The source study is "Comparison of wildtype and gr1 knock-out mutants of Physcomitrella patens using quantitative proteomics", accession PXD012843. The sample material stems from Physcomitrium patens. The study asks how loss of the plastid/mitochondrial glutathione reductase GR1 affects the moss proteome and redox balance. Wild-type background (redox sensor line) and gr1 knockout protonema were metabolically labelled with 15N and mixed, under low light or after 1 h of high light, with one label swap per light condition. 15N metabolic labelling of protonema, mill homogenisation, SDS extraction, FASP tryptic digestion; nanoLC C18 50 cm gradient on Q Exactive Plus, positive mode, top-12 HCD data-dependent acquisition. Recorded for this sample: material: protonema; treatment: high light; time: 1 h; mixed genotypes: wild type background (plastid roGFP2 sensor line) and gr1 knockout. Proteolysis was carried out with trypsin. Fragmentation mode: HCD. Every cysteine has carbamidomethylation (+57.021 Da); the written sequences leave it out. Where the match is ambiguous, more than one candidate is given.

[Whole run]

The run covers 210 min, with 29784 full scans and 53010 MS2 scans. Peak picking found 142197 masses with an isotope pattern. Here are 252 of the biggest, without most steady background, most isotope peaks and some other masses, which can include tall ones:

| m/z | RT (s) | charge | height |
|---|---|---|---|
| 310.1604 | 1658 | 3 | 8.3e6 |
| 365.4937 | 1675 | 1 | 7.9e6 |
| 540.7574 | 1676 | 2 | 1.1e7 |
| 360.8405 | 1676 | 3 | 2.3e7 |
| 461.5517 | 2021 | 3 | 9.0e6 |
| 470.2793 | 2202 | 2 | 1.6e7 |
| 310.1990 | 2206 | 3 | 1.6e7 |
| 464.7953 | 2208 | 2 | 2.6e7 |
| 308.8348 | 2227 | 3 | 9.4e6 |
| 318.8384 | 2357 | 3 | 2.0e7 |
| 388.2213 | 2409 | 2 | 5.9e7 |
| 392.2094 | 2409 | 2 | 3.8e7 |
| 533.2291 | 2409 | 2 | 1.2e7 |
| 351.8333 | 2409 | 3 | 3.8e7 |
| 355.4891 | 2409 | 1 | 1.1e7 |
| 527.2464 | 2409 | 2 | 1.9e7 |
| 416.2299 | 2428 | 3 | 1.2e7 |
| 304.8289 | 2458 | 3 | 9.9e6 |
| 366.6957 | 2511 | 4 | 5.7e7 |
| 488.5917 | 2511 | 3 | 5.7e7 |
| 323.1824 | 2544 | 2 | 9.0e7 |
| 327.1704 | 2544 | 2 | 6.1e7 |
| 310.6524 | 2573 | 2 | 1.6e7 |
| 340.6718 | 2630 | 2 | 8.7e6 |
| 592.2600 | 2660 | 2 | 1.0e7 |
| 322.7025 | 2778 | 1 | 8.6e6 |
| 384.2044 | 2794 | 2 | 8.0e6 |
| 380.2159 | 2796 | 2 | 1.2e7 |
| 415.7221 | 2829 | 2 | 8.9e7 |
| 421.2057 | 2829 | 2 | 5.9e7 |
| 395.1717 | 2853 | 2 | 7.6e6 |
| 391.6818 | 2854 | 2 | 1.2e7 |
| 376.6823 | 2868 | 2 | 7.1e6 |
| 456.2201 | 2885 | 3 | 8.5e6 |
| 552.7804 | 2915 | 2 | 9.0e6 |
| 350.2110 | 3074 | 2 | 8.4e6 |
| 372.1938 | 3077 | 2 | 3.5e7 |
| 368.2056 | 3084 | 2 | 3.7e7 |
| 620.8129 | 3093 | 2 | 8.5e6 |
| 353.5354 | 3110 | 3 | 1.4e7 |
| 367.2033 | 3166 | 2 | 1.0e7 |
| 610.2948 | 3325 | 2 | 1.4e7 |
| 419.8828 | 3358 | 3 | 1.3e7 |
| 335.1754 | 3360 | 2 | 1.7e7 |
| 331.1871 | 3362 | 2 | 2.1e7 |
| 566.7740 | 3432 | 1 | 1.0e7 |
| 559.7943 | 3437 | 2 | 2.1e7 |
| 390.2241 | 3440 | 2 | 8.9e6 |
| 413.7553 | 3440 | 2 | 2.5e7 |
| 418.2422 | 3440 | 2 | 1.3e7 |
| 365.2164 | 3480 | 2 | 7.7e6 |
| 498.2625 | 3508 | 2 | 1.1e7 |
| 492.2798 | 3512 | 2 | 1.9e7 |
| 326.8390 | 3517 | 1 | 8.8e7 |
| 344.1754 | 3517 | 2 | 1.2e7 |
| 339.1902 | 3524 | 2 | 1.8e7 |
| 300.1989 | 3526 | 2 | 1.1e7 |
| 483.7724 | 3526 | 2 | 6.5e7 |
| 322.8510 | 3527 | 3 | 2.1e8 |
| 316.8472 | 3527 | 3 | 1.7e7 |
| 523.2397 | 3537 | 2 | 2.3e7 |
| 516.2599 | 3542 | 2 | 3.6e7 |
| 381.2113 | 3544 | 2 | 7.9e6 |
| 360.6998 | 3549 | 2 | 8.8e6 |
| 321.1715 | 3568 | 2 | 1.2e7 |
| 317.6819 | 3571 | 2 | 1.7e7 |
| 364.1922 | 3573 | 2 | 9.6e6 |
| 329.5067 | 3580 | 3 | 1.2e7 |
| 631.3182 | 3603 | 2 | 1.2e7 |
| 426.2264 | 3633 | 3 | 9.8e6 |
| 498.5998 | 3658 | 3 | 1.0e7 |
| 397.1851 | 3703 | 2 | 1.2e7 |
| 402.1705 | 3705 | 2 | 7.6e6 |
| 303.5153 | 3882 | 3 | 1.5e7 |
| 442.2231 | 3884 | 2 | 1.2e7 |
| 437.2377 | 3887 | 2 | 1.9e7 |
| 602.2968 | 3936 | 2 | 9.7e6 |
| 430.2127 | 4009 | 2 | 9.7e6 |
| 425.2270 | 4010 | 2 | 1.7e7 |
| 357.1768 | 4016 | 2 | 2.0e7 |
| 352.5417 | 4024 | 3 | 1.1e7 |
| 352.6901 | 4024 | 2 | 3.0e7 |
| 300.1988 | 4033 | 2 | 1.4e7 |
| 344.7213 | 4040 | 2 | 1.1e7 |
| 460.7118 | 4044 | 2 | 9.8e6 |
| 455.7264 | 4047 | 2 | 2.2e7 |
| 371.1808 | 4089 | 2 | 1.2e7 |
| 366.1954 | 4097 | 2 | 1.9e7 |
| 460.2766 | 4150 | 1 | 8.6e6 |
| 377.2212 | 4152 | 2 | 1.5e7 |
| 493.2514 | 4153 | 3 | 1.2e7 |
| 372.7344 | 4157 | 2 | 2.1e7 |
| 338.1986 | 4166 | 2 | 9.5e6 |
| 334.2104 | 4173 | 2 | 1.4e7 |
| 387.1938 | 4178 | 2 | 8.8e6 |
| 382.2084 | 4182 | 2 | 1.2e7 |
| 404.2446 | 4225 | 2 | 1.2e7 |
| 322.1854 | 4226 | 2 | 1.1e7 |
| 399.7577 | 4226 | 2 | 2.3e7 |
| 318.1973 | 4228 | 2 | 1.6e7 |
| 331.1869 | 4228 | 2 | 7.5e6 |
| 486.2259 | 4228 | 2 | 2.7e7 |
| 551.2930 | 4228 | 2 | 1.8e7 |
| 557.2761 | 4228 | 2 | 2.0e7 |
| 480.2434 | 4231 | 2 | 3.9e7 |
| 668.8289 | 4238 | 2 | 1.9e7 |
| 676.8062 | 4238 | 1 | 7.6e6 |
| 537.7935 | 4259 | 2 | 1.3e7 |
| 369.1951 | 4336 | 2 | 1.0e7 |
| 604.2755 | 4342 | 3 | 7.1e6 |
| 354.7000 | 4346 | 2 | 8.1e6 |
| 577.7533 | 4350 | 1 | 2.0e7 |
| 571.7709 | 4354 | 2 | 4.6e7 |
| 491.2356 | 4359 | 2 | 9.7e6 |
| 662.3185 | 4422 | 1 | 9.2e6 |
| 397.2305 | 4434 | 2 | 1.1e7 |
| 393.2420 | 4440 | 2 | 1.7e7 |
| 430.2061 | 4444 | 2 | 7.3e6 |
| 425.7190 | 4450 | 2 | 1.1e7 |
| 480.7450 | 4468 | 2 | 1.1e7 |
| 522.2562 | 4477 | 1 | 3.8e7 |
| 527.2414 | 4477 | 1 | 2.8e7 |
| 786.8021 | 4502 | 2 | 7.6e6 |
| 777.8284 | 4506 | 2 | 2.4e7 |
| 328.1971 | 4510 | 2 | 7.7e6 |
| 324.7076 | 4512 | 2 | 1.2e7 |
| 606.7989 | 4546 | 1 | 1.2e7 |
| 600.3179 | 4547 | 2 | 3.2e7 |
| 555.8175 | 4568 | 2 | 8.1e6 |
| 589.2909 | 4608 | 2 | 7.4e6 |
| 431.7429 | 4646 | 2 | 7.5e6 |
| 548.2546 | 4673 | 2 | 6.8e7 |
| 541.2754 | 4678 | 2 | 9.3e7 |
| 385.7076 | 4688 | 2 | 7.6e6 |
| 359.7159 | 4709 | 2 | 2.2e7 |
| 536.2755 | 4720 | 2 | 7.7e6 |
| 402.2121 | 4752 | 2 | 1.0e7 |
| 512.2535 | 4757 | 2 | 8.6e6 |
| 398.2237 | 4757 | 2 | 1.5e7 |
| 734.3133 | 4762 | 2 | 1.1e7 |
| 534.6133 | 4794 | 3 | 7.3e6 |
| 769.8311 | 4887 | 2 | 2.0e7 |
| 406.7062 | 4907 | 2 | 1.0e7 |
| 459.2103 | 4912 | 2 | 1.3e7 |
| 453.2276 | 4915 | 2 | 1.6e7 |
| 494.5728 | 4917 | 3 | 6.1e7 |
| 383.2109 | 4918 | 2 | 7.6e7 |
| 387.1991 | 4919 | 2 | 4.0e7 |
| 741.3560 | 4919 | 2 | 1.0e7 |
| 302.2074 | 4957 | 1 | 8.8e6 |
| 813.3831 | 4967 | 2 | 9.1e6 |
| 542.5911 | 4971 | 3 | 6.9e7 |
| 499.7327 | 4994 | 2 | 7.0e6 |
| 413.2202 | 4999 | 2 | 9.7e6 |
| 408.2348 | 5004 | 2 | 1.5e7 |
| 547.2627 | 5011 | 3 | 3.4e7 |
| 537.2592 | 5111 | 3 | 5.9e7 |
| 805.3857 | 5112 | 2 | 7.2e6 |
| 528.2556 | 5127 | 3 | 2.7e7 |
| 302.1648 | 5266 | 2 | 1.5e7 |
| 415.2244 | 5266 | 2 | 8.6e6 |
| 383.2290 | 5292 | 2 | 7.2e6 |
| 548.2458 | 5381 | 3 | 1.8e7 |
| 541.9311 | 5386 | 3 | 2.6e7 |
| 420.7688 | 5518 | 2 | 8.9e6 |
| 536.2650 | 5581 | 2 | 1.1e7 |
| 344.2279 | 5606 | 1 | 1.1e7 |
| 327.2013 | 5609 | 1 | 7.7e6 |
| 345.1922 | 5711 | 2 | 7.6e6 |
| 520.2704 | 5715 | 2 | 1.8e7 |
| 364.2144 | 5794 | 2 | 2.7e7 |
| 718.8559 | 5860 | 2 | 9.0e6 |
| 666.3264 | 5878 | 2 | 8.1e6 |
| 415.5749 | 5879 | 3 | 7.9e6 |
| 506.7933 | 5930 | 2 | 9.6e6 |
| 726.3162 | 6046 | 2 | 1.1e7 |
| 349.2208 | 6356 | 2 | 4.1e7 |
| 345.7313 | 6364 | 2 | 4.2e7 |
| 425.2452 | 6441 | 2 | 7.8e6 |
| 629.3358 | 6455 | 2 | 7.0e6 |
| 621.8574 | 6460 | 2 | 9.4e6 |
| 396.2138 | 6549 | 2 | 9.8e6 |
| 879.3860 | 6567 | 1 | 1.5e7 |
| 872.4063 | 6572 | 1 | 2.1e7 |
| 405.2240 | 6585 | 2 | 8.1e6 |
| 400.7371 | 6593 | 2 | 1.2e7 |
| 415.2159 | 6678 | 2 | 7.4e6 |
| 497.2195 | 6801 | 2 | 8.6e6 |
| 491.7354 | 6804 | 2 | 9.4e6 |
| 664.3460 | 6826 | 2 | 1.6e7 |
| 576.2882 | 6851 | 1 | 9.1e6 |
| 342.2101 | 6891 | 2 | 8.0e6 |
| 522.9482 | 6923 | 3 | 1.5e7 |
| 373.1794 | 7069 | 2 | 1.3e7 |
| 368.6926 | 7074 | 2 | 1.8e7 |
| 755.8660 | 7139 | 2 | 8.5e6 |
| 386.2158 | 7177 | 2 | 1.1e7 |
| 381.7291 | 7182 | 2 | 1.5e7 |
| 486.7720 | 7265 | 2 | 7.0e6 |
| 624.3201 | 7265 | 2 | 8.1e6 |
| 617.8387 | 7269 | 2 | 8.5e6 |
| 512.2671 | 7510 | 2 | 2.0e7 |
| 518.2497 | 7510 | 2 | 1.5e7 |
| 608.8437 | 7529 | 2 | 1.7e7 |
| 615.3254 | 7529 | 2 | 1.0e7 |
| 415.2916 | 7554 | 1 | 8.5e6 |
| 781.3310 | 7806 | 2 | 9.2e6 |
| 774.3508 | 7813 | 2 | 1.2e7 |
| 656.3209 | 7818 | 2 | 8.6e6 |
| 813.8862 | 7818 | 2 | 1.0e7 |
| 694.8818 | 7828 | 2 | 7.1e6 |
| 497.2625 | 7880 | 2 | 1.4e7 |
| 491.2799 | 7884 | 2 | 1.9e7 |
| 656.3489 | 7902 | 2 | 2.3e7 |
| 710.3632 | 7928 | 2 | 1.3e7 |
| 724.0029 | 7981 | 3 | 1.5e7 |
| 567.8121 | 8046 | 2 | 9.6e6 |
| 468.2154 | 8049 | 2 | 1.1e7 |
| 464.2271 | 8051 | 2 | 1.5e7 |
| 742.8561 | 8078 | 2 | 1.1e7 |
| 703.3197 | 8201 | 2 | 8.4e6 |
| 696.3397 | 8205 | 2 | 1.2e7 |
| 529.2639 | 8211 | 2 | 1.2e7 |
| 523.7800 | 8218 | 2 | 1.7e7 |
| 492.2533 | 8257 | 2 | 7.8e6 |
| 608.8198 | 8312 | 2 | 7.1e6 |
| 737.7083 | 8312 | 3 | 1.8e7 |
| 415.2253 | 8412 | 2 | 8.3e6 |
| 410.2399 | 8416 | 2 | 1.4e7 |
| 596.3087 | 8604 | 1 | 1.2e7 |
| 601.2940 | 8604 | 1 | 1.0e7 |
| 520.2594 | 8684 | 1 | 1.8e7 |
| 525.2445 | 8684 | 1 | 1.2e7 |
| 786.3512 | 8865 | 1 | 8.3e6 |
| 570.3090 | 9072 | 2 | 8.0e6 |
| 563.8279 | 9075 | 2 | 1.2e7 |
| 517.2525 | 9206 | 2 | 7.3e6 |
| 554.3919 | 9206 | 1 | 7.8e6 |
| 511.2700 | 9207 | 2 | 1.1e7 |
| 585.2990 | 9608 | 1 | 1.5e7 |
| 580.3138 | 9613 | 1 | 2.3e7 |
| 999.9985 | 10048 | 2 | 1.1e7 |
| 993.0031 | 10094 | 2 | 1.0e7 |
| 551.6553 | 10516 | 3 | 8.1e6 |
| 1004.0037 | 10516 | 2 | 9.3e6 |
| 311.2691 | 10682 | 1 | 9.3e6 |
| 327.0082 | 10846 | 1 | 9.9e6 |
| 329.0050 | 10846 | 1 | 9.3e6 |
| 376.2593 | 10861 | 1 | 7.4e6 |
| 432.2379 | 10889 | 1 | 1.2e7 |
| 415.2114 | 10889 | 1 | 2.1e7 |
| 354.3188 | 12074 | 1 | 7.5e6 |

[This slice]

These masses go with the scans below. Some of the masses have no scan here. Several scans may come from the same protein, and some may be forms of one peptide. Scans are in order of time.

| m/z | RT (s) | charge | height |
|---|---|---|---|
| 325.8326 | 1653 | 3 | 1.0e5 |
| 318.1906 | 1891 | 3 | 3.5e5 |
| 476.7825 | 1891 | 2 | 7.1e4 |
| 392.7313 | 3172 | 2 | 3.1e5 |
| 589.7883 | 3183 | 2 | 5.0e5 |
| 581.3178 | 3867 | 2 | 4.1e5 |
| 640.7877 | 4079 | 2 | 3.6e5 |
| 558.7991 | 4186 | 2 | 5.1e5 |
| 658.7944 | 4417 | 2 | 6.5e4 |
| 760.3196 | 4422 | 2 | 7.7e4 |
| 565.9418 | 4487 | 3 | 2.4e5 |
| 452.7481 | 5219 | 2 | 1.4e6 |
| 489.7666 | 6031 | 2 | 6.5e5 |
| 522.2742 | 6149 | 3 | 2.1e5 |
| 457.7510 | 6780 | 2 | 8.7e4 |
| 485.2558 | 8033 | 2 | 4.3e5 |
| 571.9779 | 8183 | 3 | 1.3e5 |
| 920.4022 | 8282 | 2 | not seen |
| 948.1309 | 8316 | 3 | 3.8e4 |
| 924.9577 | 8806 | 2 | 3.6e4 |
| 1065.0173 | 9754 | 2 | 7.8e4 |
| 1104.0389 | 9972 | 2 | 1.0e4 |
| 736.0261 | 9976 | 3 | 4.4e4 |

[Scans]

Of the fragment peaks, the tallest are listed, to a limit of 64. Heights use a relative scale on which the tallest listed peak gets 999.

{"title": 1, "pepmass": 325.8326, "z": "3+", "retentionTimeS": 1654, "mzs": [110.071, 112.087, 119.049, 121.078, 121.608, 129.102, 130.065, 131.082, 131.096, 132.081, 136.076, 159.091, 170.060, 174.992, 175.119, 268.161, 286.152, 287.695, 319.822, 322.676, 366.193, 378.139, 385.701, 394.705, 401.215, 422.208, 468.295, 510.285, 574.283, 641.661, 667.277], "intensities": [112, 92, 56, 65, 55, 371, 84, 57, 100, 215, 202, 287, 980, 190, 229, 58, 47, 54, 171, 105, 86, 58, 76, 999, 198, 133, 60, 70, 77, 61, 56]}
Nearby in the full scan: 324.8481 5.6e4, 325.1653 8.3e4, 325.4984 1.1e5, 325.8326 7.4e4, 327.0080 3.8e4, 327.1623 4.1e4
Labelled peaks: 175.119 (y_1+ +R), 401.215 (y_3+ +PE), 322.676 (y_5++ +SR), 366.193 (y_6++ +S), 394.705 (y_7++ +G), 286.152 (y_2-H2O+), 385.701 (y_7-H2O++), 319.822 (precursor-NH3+++), 112.087 (immonium R-NH3), 159.091 (immonium W)
Proposed peptide: WGSSRPER selected as M+1 (confidence 0.99)
Protein: EndoU domain-containing protein (LOC112291561, A0A2K1JI12)

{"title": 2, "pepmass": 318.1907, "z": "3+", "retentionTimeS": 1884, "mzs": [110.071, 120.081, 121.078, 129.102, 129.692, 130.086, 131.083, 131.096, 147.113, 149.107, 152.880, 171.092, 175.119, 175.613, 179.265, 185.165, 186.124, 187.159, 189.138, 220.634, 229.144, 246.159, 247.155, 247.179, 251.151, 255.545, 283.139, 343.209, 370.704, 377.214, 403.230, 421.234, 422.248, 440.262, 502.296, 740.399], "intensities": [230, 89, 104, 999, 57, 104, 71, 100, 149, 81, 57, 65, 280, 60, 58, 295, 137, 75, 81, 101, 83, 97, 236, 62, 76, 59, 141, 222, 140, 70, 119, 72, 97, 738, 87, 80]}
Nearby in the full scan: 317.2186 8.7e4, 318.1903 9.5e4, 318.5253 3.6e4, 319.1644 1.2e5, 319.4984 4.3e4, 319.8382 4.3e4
Labelled peaks: 175.119 (y_1+ +R), 246.159 (y_2+ +A), 343.209 (y_3+ +P), 440.262 (y_4+ +P), 220.634 (y_4++), 740.399 (y_7+ +DGK), 370.704 (y_7++), 422.248 (y_4-H2O+), 185.165 (a_2+)
Proposed peptide: LVDGKPPAR (confidence 0.99)
Protein: Eukaryotic translation initiation factor 3 subunit D (LOC112290425, A0A7I4APD6)

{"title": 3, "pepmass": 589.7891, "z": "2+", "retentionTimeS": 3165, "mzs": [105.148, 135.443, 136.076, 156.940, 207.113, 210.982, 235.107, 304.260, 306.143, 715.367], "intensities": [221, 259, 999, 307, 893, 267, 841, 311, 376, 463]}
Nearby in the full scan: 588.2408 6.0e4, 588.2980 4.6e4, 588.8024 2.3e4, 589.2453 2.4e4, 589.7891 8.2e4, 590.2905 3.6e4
Labelled peaks: 715.367 (y_6+), 235.107 (b_2+ +YA), 306.143 (b_3+ +A), 207.113 (a_2+), 136.076 (immonium Y)
Proposed peptide: YAAASPVDQEK (confidence 0.90)
Protein: glutathione transferase (GSTF9, A9SIY1)

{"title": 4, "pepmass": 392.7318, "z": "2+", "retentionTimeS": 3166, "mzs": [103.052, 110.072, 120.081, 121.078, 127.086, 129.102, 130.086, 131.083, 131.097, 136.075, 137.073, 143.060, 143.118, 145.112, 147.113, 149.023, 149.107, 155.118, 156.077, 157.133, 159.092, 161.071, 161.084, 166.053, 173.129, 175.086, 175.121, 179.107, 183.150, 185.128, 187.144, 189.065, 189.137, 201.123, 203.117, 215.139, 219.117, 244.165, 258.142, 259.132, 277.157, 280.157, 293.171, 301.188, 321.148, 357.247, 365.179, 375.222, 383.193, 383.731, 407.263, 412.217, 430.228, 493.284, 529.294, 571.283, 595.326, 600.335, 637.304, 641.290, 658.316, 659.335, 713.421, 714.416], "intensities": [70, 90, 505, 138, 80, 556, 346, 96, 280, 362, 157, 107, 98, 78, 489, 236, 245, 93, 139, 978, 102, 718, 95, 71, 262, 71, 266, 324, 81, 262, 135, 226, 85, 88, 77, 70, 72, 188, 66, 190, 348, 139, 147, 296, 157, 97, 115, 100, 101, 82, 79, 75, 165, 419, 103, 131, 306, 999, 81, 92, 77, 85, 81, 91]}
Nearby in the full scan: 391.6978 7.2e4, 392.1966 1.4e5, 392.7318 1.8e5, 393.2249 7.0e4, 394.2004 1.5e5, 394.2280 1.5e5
Labelled peaks: 147.113 (y_1+ +K), 244.165 (y_2+ +P), 301.188 (y_3+ +G), 430.228 (y_4+ +E), 529.294 (y_5+ +V), 600.335 (y_6+ +A), 713.421 (y_7+ +L), 185.128 (b_2+ +AL), 129.102 (y_1-H2O+), 130.086 (y_1-NH3+), 412.217 (y_4-H2O+), 157.133 (a_2+), 383.193 (int VEGP)
Proposed peptide: ALAVEGPK (confidence 0.70) or AIAVEGPK (confidence 0.30)
Protein: Sugar phosphate transporter domain-containing protein (LOC112281503, A0A2K1KMQ1)

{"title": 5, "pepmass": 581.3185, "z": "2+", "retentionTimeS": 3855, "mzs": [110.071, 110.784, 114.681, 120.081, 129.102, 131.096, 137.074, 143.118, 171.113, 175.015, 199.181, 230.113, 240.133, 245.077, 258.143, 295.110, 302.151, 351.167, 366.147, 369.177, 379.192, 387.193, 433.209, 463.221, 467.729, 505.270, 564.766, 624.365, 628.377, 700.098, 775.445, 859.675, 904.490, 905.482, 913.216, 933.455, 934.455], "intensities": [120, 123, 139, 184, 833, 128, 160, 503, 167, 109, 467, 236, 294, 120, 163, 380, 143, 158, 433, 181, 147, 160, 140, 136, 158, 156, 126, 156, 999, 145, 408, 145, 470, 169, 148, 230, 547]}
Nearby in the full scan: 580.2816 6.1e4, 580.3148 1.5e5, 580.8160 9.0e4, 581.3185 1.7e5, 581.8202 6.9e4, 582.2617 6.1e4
Labelled peaks: 628.377 (y_6+), 775.445 (y_7+ +F), 904.490 (y_8+ +E), 258.143 (b_2+ +EK), 387.193 (b_3+ +E), 240.133 (b_2-H2O+), 369.177 (b_3-H2O+), 302.151 (int FPG), 120.081 (immonium F)
Proposed peptide: EKEFPGTVVR (confidence 0.90)
Protein: 23 kDa subunit of oxygen evolving system of photosystem II (LOC112288622, A0A2K1JUF3)

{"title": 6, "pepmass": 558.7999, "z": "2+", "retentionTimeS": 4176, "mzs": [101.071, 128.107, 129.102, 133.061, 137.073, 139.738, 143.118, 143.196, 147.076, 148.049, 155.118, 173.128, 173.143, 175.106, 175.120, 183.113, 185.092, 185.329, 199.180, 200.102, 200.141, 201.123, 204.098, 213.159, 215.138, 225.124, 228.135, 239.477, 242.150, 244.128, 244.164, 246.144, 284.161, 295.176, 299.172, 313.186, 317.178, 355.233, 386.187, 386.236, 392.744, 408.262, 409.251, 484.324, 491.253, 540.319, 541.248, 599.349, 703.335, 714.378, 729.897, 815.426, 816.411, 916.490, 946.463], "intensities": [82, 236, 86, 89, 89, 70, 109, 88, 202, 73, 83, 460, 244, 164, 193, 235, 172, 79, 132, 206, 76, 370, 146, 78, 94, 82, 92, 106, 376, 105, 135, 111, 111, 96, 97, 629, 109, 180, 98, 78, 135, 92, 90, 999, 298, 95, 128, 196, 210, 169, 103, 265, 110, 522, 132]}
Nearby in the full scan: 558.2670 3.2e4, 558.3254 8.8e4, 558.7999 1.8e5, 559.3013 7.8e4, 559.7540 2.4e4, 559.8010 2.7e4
Labelled peaks: 175.120 (y_1+ +R), 484.324 (y_4+ +PVI), 599.349 (y_5+ +D), 714.378 (y_6+ +D), 815.426 (y_7+ +T), 201.123 (b_2+ +VT), 183.113 (b_2-H2O+), 284.161 (b_3-H2O+), 173.128 (a_2+)
Proposed peptide: VTTTDDPVIR (confidence 0.99)
Protein: Eukaryotic translation initiation factor 3 subunit D (LOC112290425, A0A7I4APD6)

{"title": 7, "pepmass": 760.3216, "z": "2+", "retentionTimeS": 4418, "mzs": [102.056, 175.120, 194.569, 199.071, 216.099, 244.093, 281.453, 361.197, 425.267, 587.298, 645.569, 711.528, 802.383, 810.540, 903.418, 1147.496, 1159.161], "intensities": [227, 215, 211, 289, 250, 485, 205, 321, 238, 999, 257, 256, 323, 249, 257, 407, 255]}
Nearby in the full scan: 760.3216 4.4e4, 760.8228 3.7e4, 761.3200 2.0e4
Labelled peaks: 175.120 (y_1+ +R), 361.197 (y_2+ +W), 587.298 (y_4+ +PE), 802.383 (y_6+ +SQ), 903.418 (y_7+ +T), 1147.496 (y_9+ +DE), 244.093 (b_2+ +NE), 216.099 (a_2+), 102.056 (immonium E)
Proposed peptide: NEEDETSQPEWR (confidence 0.99)
Protein: EndoU domain-containing protein (LOC112291561, A0A2K1JI12)

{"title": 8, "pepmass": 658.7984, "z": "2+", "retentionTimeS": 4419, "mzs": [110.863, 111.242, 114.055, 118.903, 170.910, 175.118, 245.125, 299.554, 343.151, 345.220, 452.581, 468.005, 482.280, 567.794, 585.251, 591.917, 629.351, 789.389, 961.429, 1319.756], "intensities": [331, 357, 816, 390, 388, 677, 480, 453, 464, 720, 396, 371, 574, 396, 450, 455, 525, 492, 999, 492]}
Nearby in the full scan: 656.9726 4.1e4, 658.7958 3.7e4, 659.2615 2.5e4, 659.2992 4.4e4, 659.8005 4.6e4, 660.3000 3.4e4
Labelled peaks: 175.118 (y_1+ +R), 345.220 (y_3+ +AV), 482.280 (y_4+ +H), 629.351 (y_5+ +F), 789.389 (y_6+ +C), 961.429 (y_8+ +GD), 114.055 (b_1+ +[Acetyl]-A)
Proposed peptide: [Acetyl]-ANQGDCFHAVR (confidence 0.90)
Protein: methionine--tRNA ligase (LOC112290506, A9SRC9)

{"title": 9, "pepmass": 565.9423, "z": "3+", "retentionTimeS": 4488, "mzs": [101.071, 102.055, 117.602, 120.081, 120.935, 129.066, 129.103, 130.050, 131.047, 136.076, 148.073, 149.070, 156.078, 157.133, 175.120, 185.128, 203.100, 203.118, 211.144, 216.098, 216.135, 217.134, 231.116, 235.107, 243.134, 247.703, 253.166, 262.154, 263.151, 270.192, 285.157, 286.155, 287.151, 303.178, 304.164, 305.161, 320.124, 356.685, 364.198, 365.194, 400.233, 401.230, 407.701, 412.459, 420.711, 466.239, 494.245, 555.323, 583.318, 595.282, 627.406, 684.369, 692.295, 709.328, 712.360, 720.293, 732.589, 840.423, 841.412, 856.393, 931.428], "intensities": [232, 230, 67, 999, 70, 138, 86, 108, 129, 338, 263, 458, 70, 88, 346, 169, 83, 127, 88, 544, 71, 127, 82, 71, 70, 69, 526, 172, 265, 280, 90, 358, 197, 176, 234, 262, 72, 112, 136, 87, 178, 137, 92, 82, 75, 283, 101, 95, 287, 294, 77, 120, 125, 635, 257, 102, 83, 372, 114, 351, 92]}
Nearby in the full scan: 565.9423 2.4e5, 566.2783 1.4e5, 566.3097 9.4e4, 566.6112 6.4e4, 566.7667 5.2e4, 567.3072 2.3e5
Labelled peaks: 175.120 (y_1+ +R), 303.178 (y_2+ +Q), 466.239 (y_3+ +Y), 595.282 (y_4+ +E), 709.328 (y_5+ +N), 856.393 (y_6+ +F), 270.192 (b_2+ +IR), 583.318 (b_5+ +PSE), 712.360 (b_6+ +E), 356.685 (b_6++), 840.423 (b_7+ +Q), 420.711 (b_7++), 494.245 (b_8++ +F), 286.155 (y_2-NH3+), 692.295 (y_5-NH3+), 253.166 (b_2-NH3+), 555.323 (a_5+), 684.369 (a_6+), 101.071 (immonium Q), 102.055 (immonium E), 120.081 (immonium F), 136.076 (immonium Y)
Proposed peptide: IRPSEEQFNEYQR (confidence 0.99)
Protein: EndoU domain-containing protein (LOC112291561, A0A2K1JI12)

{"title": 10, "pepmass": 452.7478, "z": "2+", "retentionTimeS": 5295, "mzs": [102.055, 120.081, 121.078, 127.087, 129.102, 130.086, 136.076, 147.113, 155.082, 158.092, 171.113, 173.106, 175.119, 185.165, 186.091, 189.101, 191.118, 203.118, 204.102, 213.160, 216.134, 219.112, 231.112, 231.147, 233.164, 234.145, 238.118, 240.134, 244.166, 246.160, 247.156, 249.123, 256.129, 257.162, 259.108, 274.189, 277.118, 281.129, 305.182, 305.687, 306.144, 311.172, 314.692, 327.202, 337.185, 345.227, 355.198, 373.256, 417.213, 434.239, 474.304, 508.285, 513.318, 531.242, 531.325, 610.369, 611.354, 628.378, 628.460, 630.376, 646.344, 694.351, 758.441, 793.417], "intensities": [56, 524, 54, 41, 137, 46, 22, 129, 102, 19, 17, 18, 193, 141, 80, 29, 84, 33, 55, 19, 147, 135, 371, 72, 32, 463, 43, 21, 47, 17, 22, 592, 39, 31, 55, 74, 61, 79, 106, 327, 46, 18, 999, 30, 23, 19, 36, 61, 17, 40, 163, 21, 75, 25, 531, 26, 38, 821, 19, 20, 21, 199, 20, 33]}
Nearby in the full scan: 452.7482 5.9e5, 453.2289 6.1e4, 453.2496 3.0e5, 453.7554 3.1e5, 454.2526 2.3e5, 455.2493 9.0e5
Labelled peaks: 175.119 (y_1+ +R), 274.189 (y_2+ +V), 373.256 (y_3+ +V), 474.304 (y_4+ +T), 531.325 (y_5+ +G), 628.378 (y_6+ +P), 314.692 (y_6++), 277.118 (b_2+ +EF), 158.092 (y_1-NH3+), 257.162 (y_2-NH3+), 513.318 (y_5-H2O+), 610.369 (y_6-H2O+), 611.354 (y_6-NH3+), 305.687 (y_6-H2O++), 259.108 (b_2-H2O+), 102.055 (a_1+), 249.123 (a_2+), 127.087 (int PG-CO), 155.082 (int PG), 238.118 (int PGT-H2O), 256.129 (int PGT), 355.198 (int PGTV), 120.081 (immonium F)
Proposed peptide: EFPGTVVR (confidence 0.99)
Protein: 23 kDa subunit of oxygen evolving system of photosystem II (LOC112288622, A0A2K1JUF3)

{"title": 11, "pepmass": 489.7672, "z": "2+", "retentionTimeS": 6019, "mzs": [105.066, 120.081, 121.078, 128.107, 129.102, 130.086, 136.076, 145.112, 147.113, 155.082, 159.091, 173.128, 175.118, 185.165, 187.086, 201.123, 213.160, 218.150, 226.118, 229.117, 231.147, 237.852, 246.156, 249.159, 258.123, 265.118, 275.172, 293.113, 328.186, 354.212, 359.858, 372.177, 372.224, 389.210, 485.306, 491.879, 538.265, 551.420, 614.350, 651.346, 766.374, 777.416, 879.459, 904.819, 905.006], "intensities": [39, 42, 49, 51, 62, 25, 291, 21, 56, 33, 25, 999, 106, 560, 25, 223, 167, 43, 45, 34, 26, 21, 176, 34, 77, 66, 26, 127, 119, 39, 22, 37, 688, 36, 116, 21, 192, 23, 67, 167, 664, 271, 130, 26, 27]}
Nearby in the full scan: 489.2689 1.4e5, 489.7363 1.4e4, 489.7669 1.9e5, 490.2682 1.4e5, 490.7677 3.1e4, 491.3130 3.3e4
Labelled peaks: 175.118 (y_1+ +R), 246.156 (y_2+ +A), 538.265 (y_4+ +YE), 651.346 (y_5+ +I), 766.374 (y_6+ +D), 879.459 (y_7+ +L), 213.160 (b_2+ +VL), 328.186 (b_3+ +D), 185.165 (a_2+), 201.123 (int LD-CO), 229.117 (int LD), 265.118 (int YE-CO), 293.113 (int YE), 136.076 (immonium Y)
Proposed peptide: VLDIYEAR (confidence 0.99)
Protein: glutathione transferase (GSTF9, A9SIY1)

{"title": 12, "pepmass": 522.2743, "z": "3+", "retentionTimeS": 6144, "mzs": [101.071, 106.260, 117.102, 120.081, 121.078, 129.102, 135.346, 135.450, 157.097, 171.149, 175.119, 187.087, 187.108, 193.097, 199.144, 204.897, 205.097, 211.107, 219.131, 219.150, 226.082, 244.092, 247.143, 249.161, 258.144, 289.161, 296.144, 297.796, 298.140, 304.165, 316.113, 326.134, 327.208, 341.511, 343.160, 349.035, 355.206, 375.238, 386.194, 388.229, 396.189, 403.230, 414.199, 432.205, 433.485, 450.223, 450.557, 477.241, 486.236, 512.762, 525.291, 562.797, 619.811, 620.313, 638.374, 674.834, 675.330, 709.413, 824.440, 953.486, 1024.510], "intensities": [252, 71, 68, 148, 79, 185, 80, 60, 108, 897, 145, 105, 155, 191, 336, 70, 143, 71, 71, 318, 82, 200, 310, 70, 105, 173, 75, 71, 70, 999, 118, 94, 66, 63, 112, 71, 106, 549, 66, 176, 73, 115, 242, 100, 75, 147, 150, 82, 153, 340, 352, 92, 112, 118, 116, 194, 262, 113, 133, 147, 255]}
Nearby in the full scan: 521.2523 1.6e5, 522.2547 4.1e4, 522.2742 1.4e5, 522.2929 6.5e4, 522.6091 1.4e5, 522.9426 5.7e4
Labelled peaks: 175.119 (y_1+ +R), 289.161 (y_2+ +N), 388.229 (y_3+ +V), 525.291 (y_4+ +H), 638.374 (y_5+ +L), 709.413 (y_6+ +A), 355.206 (y_6++), 824.440 (y_7+ +D), 953.486 (y_8+ +E), 477.241 (y_8++), 1024.510 (y_9+ +A), 512.762 (y_9++), 619.811 (y_11++ +DV), 199.144 (b_2+ +VV), 327.208 (b_3+ +Q), 674.834 (y_12-H2O++), 675.330 (y_12-NH3++), 171.149 (a_2+), 316.113 (int AED), 343.160 (int VQD), 414.199 (int QDVA), 101.071 (immonium Q), 620.313 (y_11++ isotope)
Proposed peptide: VVQDVAEDALHVNR (confidence 0.99)
Protein: EndoU domain-containing protein (LOC112291561, A0A2K1JI12)

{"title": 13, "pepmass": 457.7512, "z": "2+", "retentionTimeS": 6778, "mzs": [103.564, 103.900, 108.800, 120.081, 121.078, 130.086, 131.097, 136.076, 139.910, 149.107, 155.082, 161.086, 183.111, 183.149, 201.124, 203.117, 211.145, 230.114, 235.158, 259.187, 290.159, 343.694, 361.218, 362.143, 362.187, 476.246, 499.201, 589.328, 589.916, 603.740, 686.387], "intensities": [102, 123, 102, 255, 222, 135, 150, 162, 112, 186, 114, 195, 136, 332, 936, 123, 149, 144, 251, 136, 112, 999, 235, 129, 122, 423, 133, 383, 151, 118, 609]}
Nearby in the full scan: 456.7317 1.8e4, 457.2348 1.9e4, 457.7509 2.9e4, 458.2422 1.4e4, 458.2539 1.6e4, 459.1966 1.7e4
Labelled peaks: 361.218 (y_3+ +VSR), 476.246 (y_4+ +D), 589.328 (y_5+ +L), 686.387 (y_6+ +P), 343.694 (y_6++), 230.114 (y_4-NH3++), 201.124 (a_2+), 183.149 (int LP-CO), 211.145 (int LP)
Proposed peptide: DLPLDVSR (confidence 0.98)
Protein: methionine--tRNA ligase (LOC112290506, A9SRC9)

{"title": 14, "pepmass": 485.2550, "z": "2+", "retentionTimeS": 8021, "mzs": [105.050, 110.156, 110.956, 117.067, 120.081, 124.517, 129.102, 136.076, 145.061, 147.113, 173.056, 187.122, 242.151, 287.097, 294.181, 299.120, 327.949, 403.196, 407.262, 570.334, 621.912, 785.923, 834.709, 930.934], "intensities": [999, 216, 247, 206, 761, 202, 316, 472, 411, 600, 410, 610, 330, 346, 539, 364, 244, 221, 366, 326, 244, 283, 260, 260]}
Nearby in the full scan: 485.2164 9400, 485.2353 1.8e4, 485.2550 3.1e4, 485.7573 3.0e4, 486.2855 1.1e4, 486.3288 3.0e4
Labelled peaks: 147.113 (y_1+ +K), 294.181 (y_2+ +F), 407.262 (y_3+ +L), 570.334 (y_4+ +Y), 173.056 (b_2+ +DG), 287.097 (b_3+ +N), 129.102 (y_1-H2O+), 145.061 (a_2+), 120.081 (immonium F), 136.076 (immonium Y)
Proposed peptide: DGNLYLFK (confidence 0.99)
Protein: 23 kDa subunit of oxygen evolving system of photosystem II (LOC112288622, A0A2K1JUF3)

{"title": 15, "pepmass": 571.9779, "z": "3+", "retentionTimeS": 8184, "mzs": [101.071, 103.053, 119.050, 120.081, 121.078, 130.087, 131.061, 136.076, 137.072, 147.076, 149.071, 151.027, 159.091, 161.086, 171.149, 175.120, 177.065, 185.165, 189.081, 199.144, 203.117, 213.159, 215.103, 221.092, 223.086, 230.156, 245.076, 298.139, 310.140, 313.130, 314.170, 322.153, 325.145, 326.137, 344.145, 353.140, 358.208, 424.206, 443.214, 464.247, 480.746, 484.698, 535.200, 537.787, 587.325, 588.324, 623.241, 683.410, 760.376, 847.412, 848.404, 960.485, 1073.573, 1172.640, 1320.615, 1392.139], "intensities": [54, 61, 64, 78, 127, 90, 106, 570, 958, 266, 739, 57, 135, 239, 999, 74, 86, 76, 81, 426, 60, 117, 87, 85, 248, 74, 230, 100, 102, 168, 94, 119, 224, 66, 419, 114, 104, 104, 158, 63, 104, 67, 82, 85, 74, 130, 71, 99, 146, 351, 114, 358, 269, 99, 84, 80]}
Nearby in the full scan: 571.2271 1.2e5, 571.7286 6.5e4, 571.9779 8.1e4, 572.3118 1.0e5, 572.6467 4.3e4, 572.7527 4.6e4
Labelled peaks: 175.120 (y_1+ +R), 588.324 (y_4+ +HLY), 760.376 (y_6+ +GD), 847.412 (y_7+ +S), 424.206 (y_7++), 960.485 (y_8+ +L), 480.746 (y_8++), 1073.573 (y_9+ +I), 1172.640 (y_10+ +V), 199.144 (b_2+ +VV), 443.214 (b_4+ +ED), 171.149 (a_2+), 314.170 (int DVV), 326.137 (int VED-H2O), 344.145 (int VED), 136.076 (immonium Y)
Proposed peptide: VVEDVVILSGDHLYR (confidence 0.99)
Protein: Glucose-1-phosphate adenylyltransferase (LOC112288026, A9TWI2)

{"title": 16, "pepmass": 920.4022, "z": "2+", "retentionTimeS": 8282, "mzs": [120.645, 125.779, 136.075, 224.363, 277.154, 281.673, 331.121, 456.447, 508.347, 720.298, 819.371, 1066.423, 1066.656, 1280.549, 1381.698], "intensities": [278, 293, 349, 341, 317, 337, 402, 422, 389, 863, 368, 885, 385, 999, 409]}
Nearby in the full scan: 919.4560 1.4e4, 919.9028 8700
Labelled peaks: 720.298 (y_6+), 819.371 (y_7+ +V), 1066.423 (y_9+ +SC), 1280.549 (y_11+ +TI), 331.121 (b_4+)
Proposed peptide: DSGADITISCVPMDDSR selected as M+1 (confidence 0.90)
Protein: Glucose-1-phosphate adenylyltransferase (LOC112288026, A9TWI2)

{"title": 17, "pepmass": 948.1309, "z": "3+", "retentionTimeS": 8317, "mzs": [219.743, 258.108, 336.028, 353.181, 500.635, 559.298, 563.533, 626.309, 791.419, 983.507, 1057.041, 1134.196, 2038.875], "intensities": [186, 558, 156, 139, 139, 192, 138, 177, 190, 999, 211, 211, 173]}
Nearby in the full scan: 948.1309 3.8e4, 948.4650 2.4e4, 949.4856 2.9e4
Labelled peaks: 559.298 (y_5+), 791.419 (y_15++), 983.507 (y_19++), 1057.041 (y_20++ +F), 258.108 (b_3+ +AAD)
Proposed peptide: AADAGASDAFPEGTPEVGNVEVAKPVMGR (confidence 0.60)
Protein: Sugar phosphate transporter domain-containing protein (LOC112281503, A0A2K1KMQ1), if the peptide is right

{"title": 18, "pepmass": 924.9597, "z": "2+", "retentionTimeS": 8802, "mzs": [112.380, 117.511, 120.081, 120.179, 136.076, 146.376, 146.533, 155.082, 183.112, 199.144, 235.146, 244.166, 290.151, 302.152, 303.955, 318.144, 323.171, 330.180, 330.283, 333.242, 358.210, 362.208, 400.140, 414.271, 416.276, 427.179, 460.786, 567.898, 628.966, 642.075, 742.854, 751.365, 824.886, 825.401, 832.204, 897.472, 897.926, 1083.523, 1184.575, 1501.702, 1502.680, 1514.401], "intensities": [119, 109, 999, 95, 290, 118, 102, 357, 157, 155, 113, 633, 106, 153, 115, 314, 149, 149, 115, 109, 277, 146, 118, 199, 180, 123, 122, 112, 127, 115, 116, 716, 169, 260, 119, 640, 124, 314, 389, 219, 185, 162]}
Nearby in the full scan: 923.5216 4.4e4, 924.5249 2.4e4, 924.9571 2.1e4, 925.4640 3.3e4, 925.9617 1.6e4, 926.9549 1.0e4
Labelled peaks: 244.166 (y_2+ +PK), 358.210 (y_3+ +N), 897.472 (y_8+), 1083.523 (y_10+ +GE), 1184.575 (y_11+ +T), 1501.702 (y_14+ +PGY), 751.365 (y_14++), 824.886 (y_15++ +F), 742.854 (y_14-NH3++), 183.112 (b_2-H2O+), 330.180 (b_3-H2O+), 155.082 (int PG), 318.144 (int PGY), 427.179 (int PDDV), 120.081 (immonium F), 136.076 (immonium Y)
Proposed peptide: VTFPGYTGEPDDVLNPK (confidence 0.90)
Protein: methionine--tRNA ligase (LOC112290506, A9SRC9)

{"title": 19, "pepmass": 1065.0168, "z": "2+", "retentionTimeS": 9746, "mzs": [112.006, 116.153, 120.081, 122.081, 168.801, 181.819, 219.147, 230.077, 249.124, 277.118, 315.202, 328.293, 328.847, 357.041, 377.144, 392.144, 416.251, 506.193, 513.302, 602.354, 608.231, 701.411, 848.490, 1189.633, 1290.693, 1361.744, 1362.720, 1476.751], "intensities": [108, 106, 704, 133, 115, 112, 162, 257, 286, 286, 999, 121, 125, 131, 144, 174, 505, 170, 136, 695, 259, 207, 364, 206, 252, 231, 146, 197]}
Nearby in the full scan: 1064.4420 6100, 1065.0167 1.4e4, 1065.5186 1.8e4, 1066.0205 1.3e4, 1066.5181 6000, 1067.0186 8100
Labelled peaks: 315.202 (y_3+ +PAK), 416.251 (y_4+ +T), 602.354 (y_6+ +SV), 701.411 (y_7+ +V), 848.490 (y_8+ +F), 1290.693 (y_12+), 1361.744 (y_13+ +A), 1476.751 (y_14+ +D), 277.118 (b_2+ +FE), 392.144 (b_3+ +D), 506.193 (b_4+ +N), 249.124 (a_2+), 230.077 (int DN), 377.144 (int DNF), 120.081 (immonium F)
Proposed peptide: FEDNFDATNNLFVSVTPAK (confidence 0.99)
Protein: 23 kDa subunit of oxygen evolving system of photosystem II (LOC112288622, A0A2K1JUF3)

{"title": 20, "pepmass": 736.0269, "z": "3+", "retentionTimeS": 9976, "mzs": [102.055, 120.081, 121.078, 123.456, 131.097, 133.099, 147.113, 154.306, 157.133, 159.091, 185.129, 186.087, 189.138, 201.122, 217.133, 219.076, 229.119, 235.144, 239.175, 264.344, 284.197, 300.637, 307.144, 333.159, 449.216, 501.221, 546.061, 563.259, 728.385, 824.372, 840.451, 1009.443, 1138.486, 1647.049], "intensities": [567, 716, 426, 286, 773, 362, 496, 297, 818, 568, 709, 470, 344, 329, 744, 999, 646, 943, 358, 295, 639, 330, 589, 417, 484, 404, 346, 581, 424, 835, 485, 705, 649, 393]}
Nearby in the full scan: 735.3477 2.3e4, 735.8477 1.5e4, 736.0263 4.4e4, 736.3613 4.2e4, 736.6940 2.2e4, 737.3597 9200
Labelled peaks: 147.113 (y_1+ +K), 307.144 (y_2+ +C), 449.216 (y_4+ +AA), 563.259 (y_5+ +N), 824.372 (y_7+ +NF), 1009.443 (y_9+ +GQ), 1138.486 (y_10+ +E), 185.129 (b_2+ +AL), 284.197 (b_3+ +V), 840.451 (b_7+), 157.133 (a_2+), 186.087 (int GQ), 201.122 (int VE-CO), 229.119 (int VE), 102.055 (immonium E), 120.081 (immonium F), 159.091 (immonium W)
Proposed peptide: ALVEQWLEVEGQNFNAACK (confidence 0.99)
Protein: glutathione transferase (GSTF9, A9SIY1)

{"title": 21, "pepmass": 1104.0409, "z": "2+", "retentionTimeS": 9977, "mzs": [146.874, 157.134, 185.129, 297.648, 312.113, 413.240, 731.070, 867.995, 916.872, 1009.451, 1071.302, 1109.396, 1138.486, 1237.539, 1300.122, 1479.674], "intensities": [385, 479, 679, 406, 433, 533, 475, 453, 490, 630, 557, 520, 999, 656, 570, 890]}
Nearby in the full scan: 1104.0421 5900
Labelled peaks: 1009.451 (y_9+), 1138.486 (y_10+ +E), 1237.539 (y_11+ +V), 1479.674 (y_13+ +LE), 185.129 (b_2+ +AL), 413.240 (b_4+ +VE), 157.134 (a_2+)
Proposed peptide: ALVEQWLEVEGQNFNAACK selected as M+1 (confidence 0.90)
Protein: glutathione transferase (GSTF9, A9SIY1)

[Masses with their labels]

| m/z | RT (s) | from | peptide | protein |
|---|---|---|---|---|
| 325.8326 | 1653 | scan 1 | WGSSRPER selected as M+1 | EndoU domain-containing protein (A0A2K1JI12) |
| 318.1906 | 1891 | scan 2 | LVDGKPPAR | Eukaryotic translation initiation factor 3 subunit D (A0A7I4APD6) |
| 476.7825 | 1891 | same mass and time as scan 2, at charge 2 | LVDGKPPAR | Eukaryotic translation initiation factor 3 subunit D (A0A7I4APD6) |
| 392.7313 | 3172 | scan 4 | ALAVEGPK (I or L uncertain) | Sugar phosphate transporter domain-containing protein (A0A2K1KMQ1) |
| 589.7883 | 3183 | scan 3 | YAAASPVDQEK | GSTF9 |
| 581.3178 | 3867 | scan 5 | EKEFPGTVVR | 23 kDa subunit of oxygen evolving system of photosystem II (A0A2K1JUF3) |
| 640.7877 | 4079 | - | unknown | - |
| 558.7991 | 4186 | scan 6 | VTTTDDPVIR | Eukaryotic translation initiation factor 3 subunit D (A0A7I4APD6) |
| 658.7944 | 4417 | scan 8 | [Acetyl]-ANQGDCFHAVR | methionine--tRNA ligase (A9SRC9) |
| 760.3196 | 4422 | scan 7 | NEEDETSQPEWR | EndoU domain-containing protein (A0A2K1JI12) |
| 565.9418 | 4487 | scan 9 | IRPSEEQFNEYQR | EndoU domain-containing protein (A0A2K1JI12) |
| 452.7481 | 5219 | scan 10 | EFPGTVVR | 23 kDa subunit of oxygen evolving system of photosystem II (A0A2K1JUF3) |
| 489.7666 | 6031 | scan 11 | VLDIYEAR | GSTF9 |
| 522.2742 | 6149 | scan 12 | VVQDVAEDALHVNR | EndoU domain-containing protein (A0A2K1JI12) |
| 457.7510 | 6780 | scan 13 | DLPLDVSR | methionine--tRNA ligase (A9SRC9) |
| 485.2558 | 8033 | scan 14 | DGNLYLFK | 23 kDa subunit of oxygen evolving system of photosystem II (A0A2K1JUF3) |
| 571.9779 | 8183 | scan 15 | VVEDVVILSGDHLYR | Glucose-1-phosphate adenylyltransferase (A9TWI2) |
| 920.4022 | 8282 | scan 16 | DSGADITISCVPMDDSR selected as M+1 | Glucose-1-phosphate adenylyltransferase (A9TWI2) |
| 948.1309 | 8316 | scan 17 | AADAGASDAFPEGTPEVGNVEVAKPVMGR (uncertain) | Sugar phosphate transporter domain-containing protein (A0A2K1KMQ1), if the peptide is right |
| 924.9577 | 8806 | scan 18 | VTFPGYTGEPDDVLNPK | methionine--tRNA ligase (A9SRC9) |
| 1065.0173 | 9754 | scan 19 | FEDNFDATNNLFVSVTPAK | 23 kDa subunit of oxygen evolving system of photosystem II (A0A2K1JUF3) |
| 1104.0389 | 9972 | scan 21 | ALVEQWLEVEGQNFNAACK selected as M+1 | GSTF9 |
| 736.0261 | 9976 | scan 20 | ALVEQWLEVEGQNFNAACK | GSTF9 |

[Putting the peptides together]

- Scans 1, 7, 9 and 12: 4 peptides of EndoU domain-containing protein (LOC112291561, A0A2K1JI12). These scans cover residues 16-29, 103-114, 131-138 and 181-193 of its 484 residues.
- Scans 2 and 6: 2 peptides of Eukaryotic translation initiation factor 3 subunit D (LOC112290425, A0A7I4APD6). These scans cover residues 85-93 and 216-225 of its 554 residues.
- Scans 3, 11, 20 and 21: 3 peptides of glutathione transferase (GSTF9, A9SIY1). These scans cover residues 98-116, 121-131 and 142-149 of its 212 residues.
- Scans 5, 10, 14 and 19: 4 peptides of 23 kDa subunit of oxygen evolving system of photosystem II (LOC112288622, A0A2K1JUF3). These scans cover residues 123-151 and 237-244 of its 270 residues.
- Scans 8, 13 and 18: 3 peptides of methionine--tRNA ligase (LOC112290506, A9SRC9). These scans cover residues 2-12, 645-652 and 751-767 of its 811 residues.
- Scans 15 and 16: 2 peptides of Glucose-1-phosphate adenylyltransferase (LOC112288026, A9TWI2). These scans cover residues 218-232 and 244-260 of its 532 residues.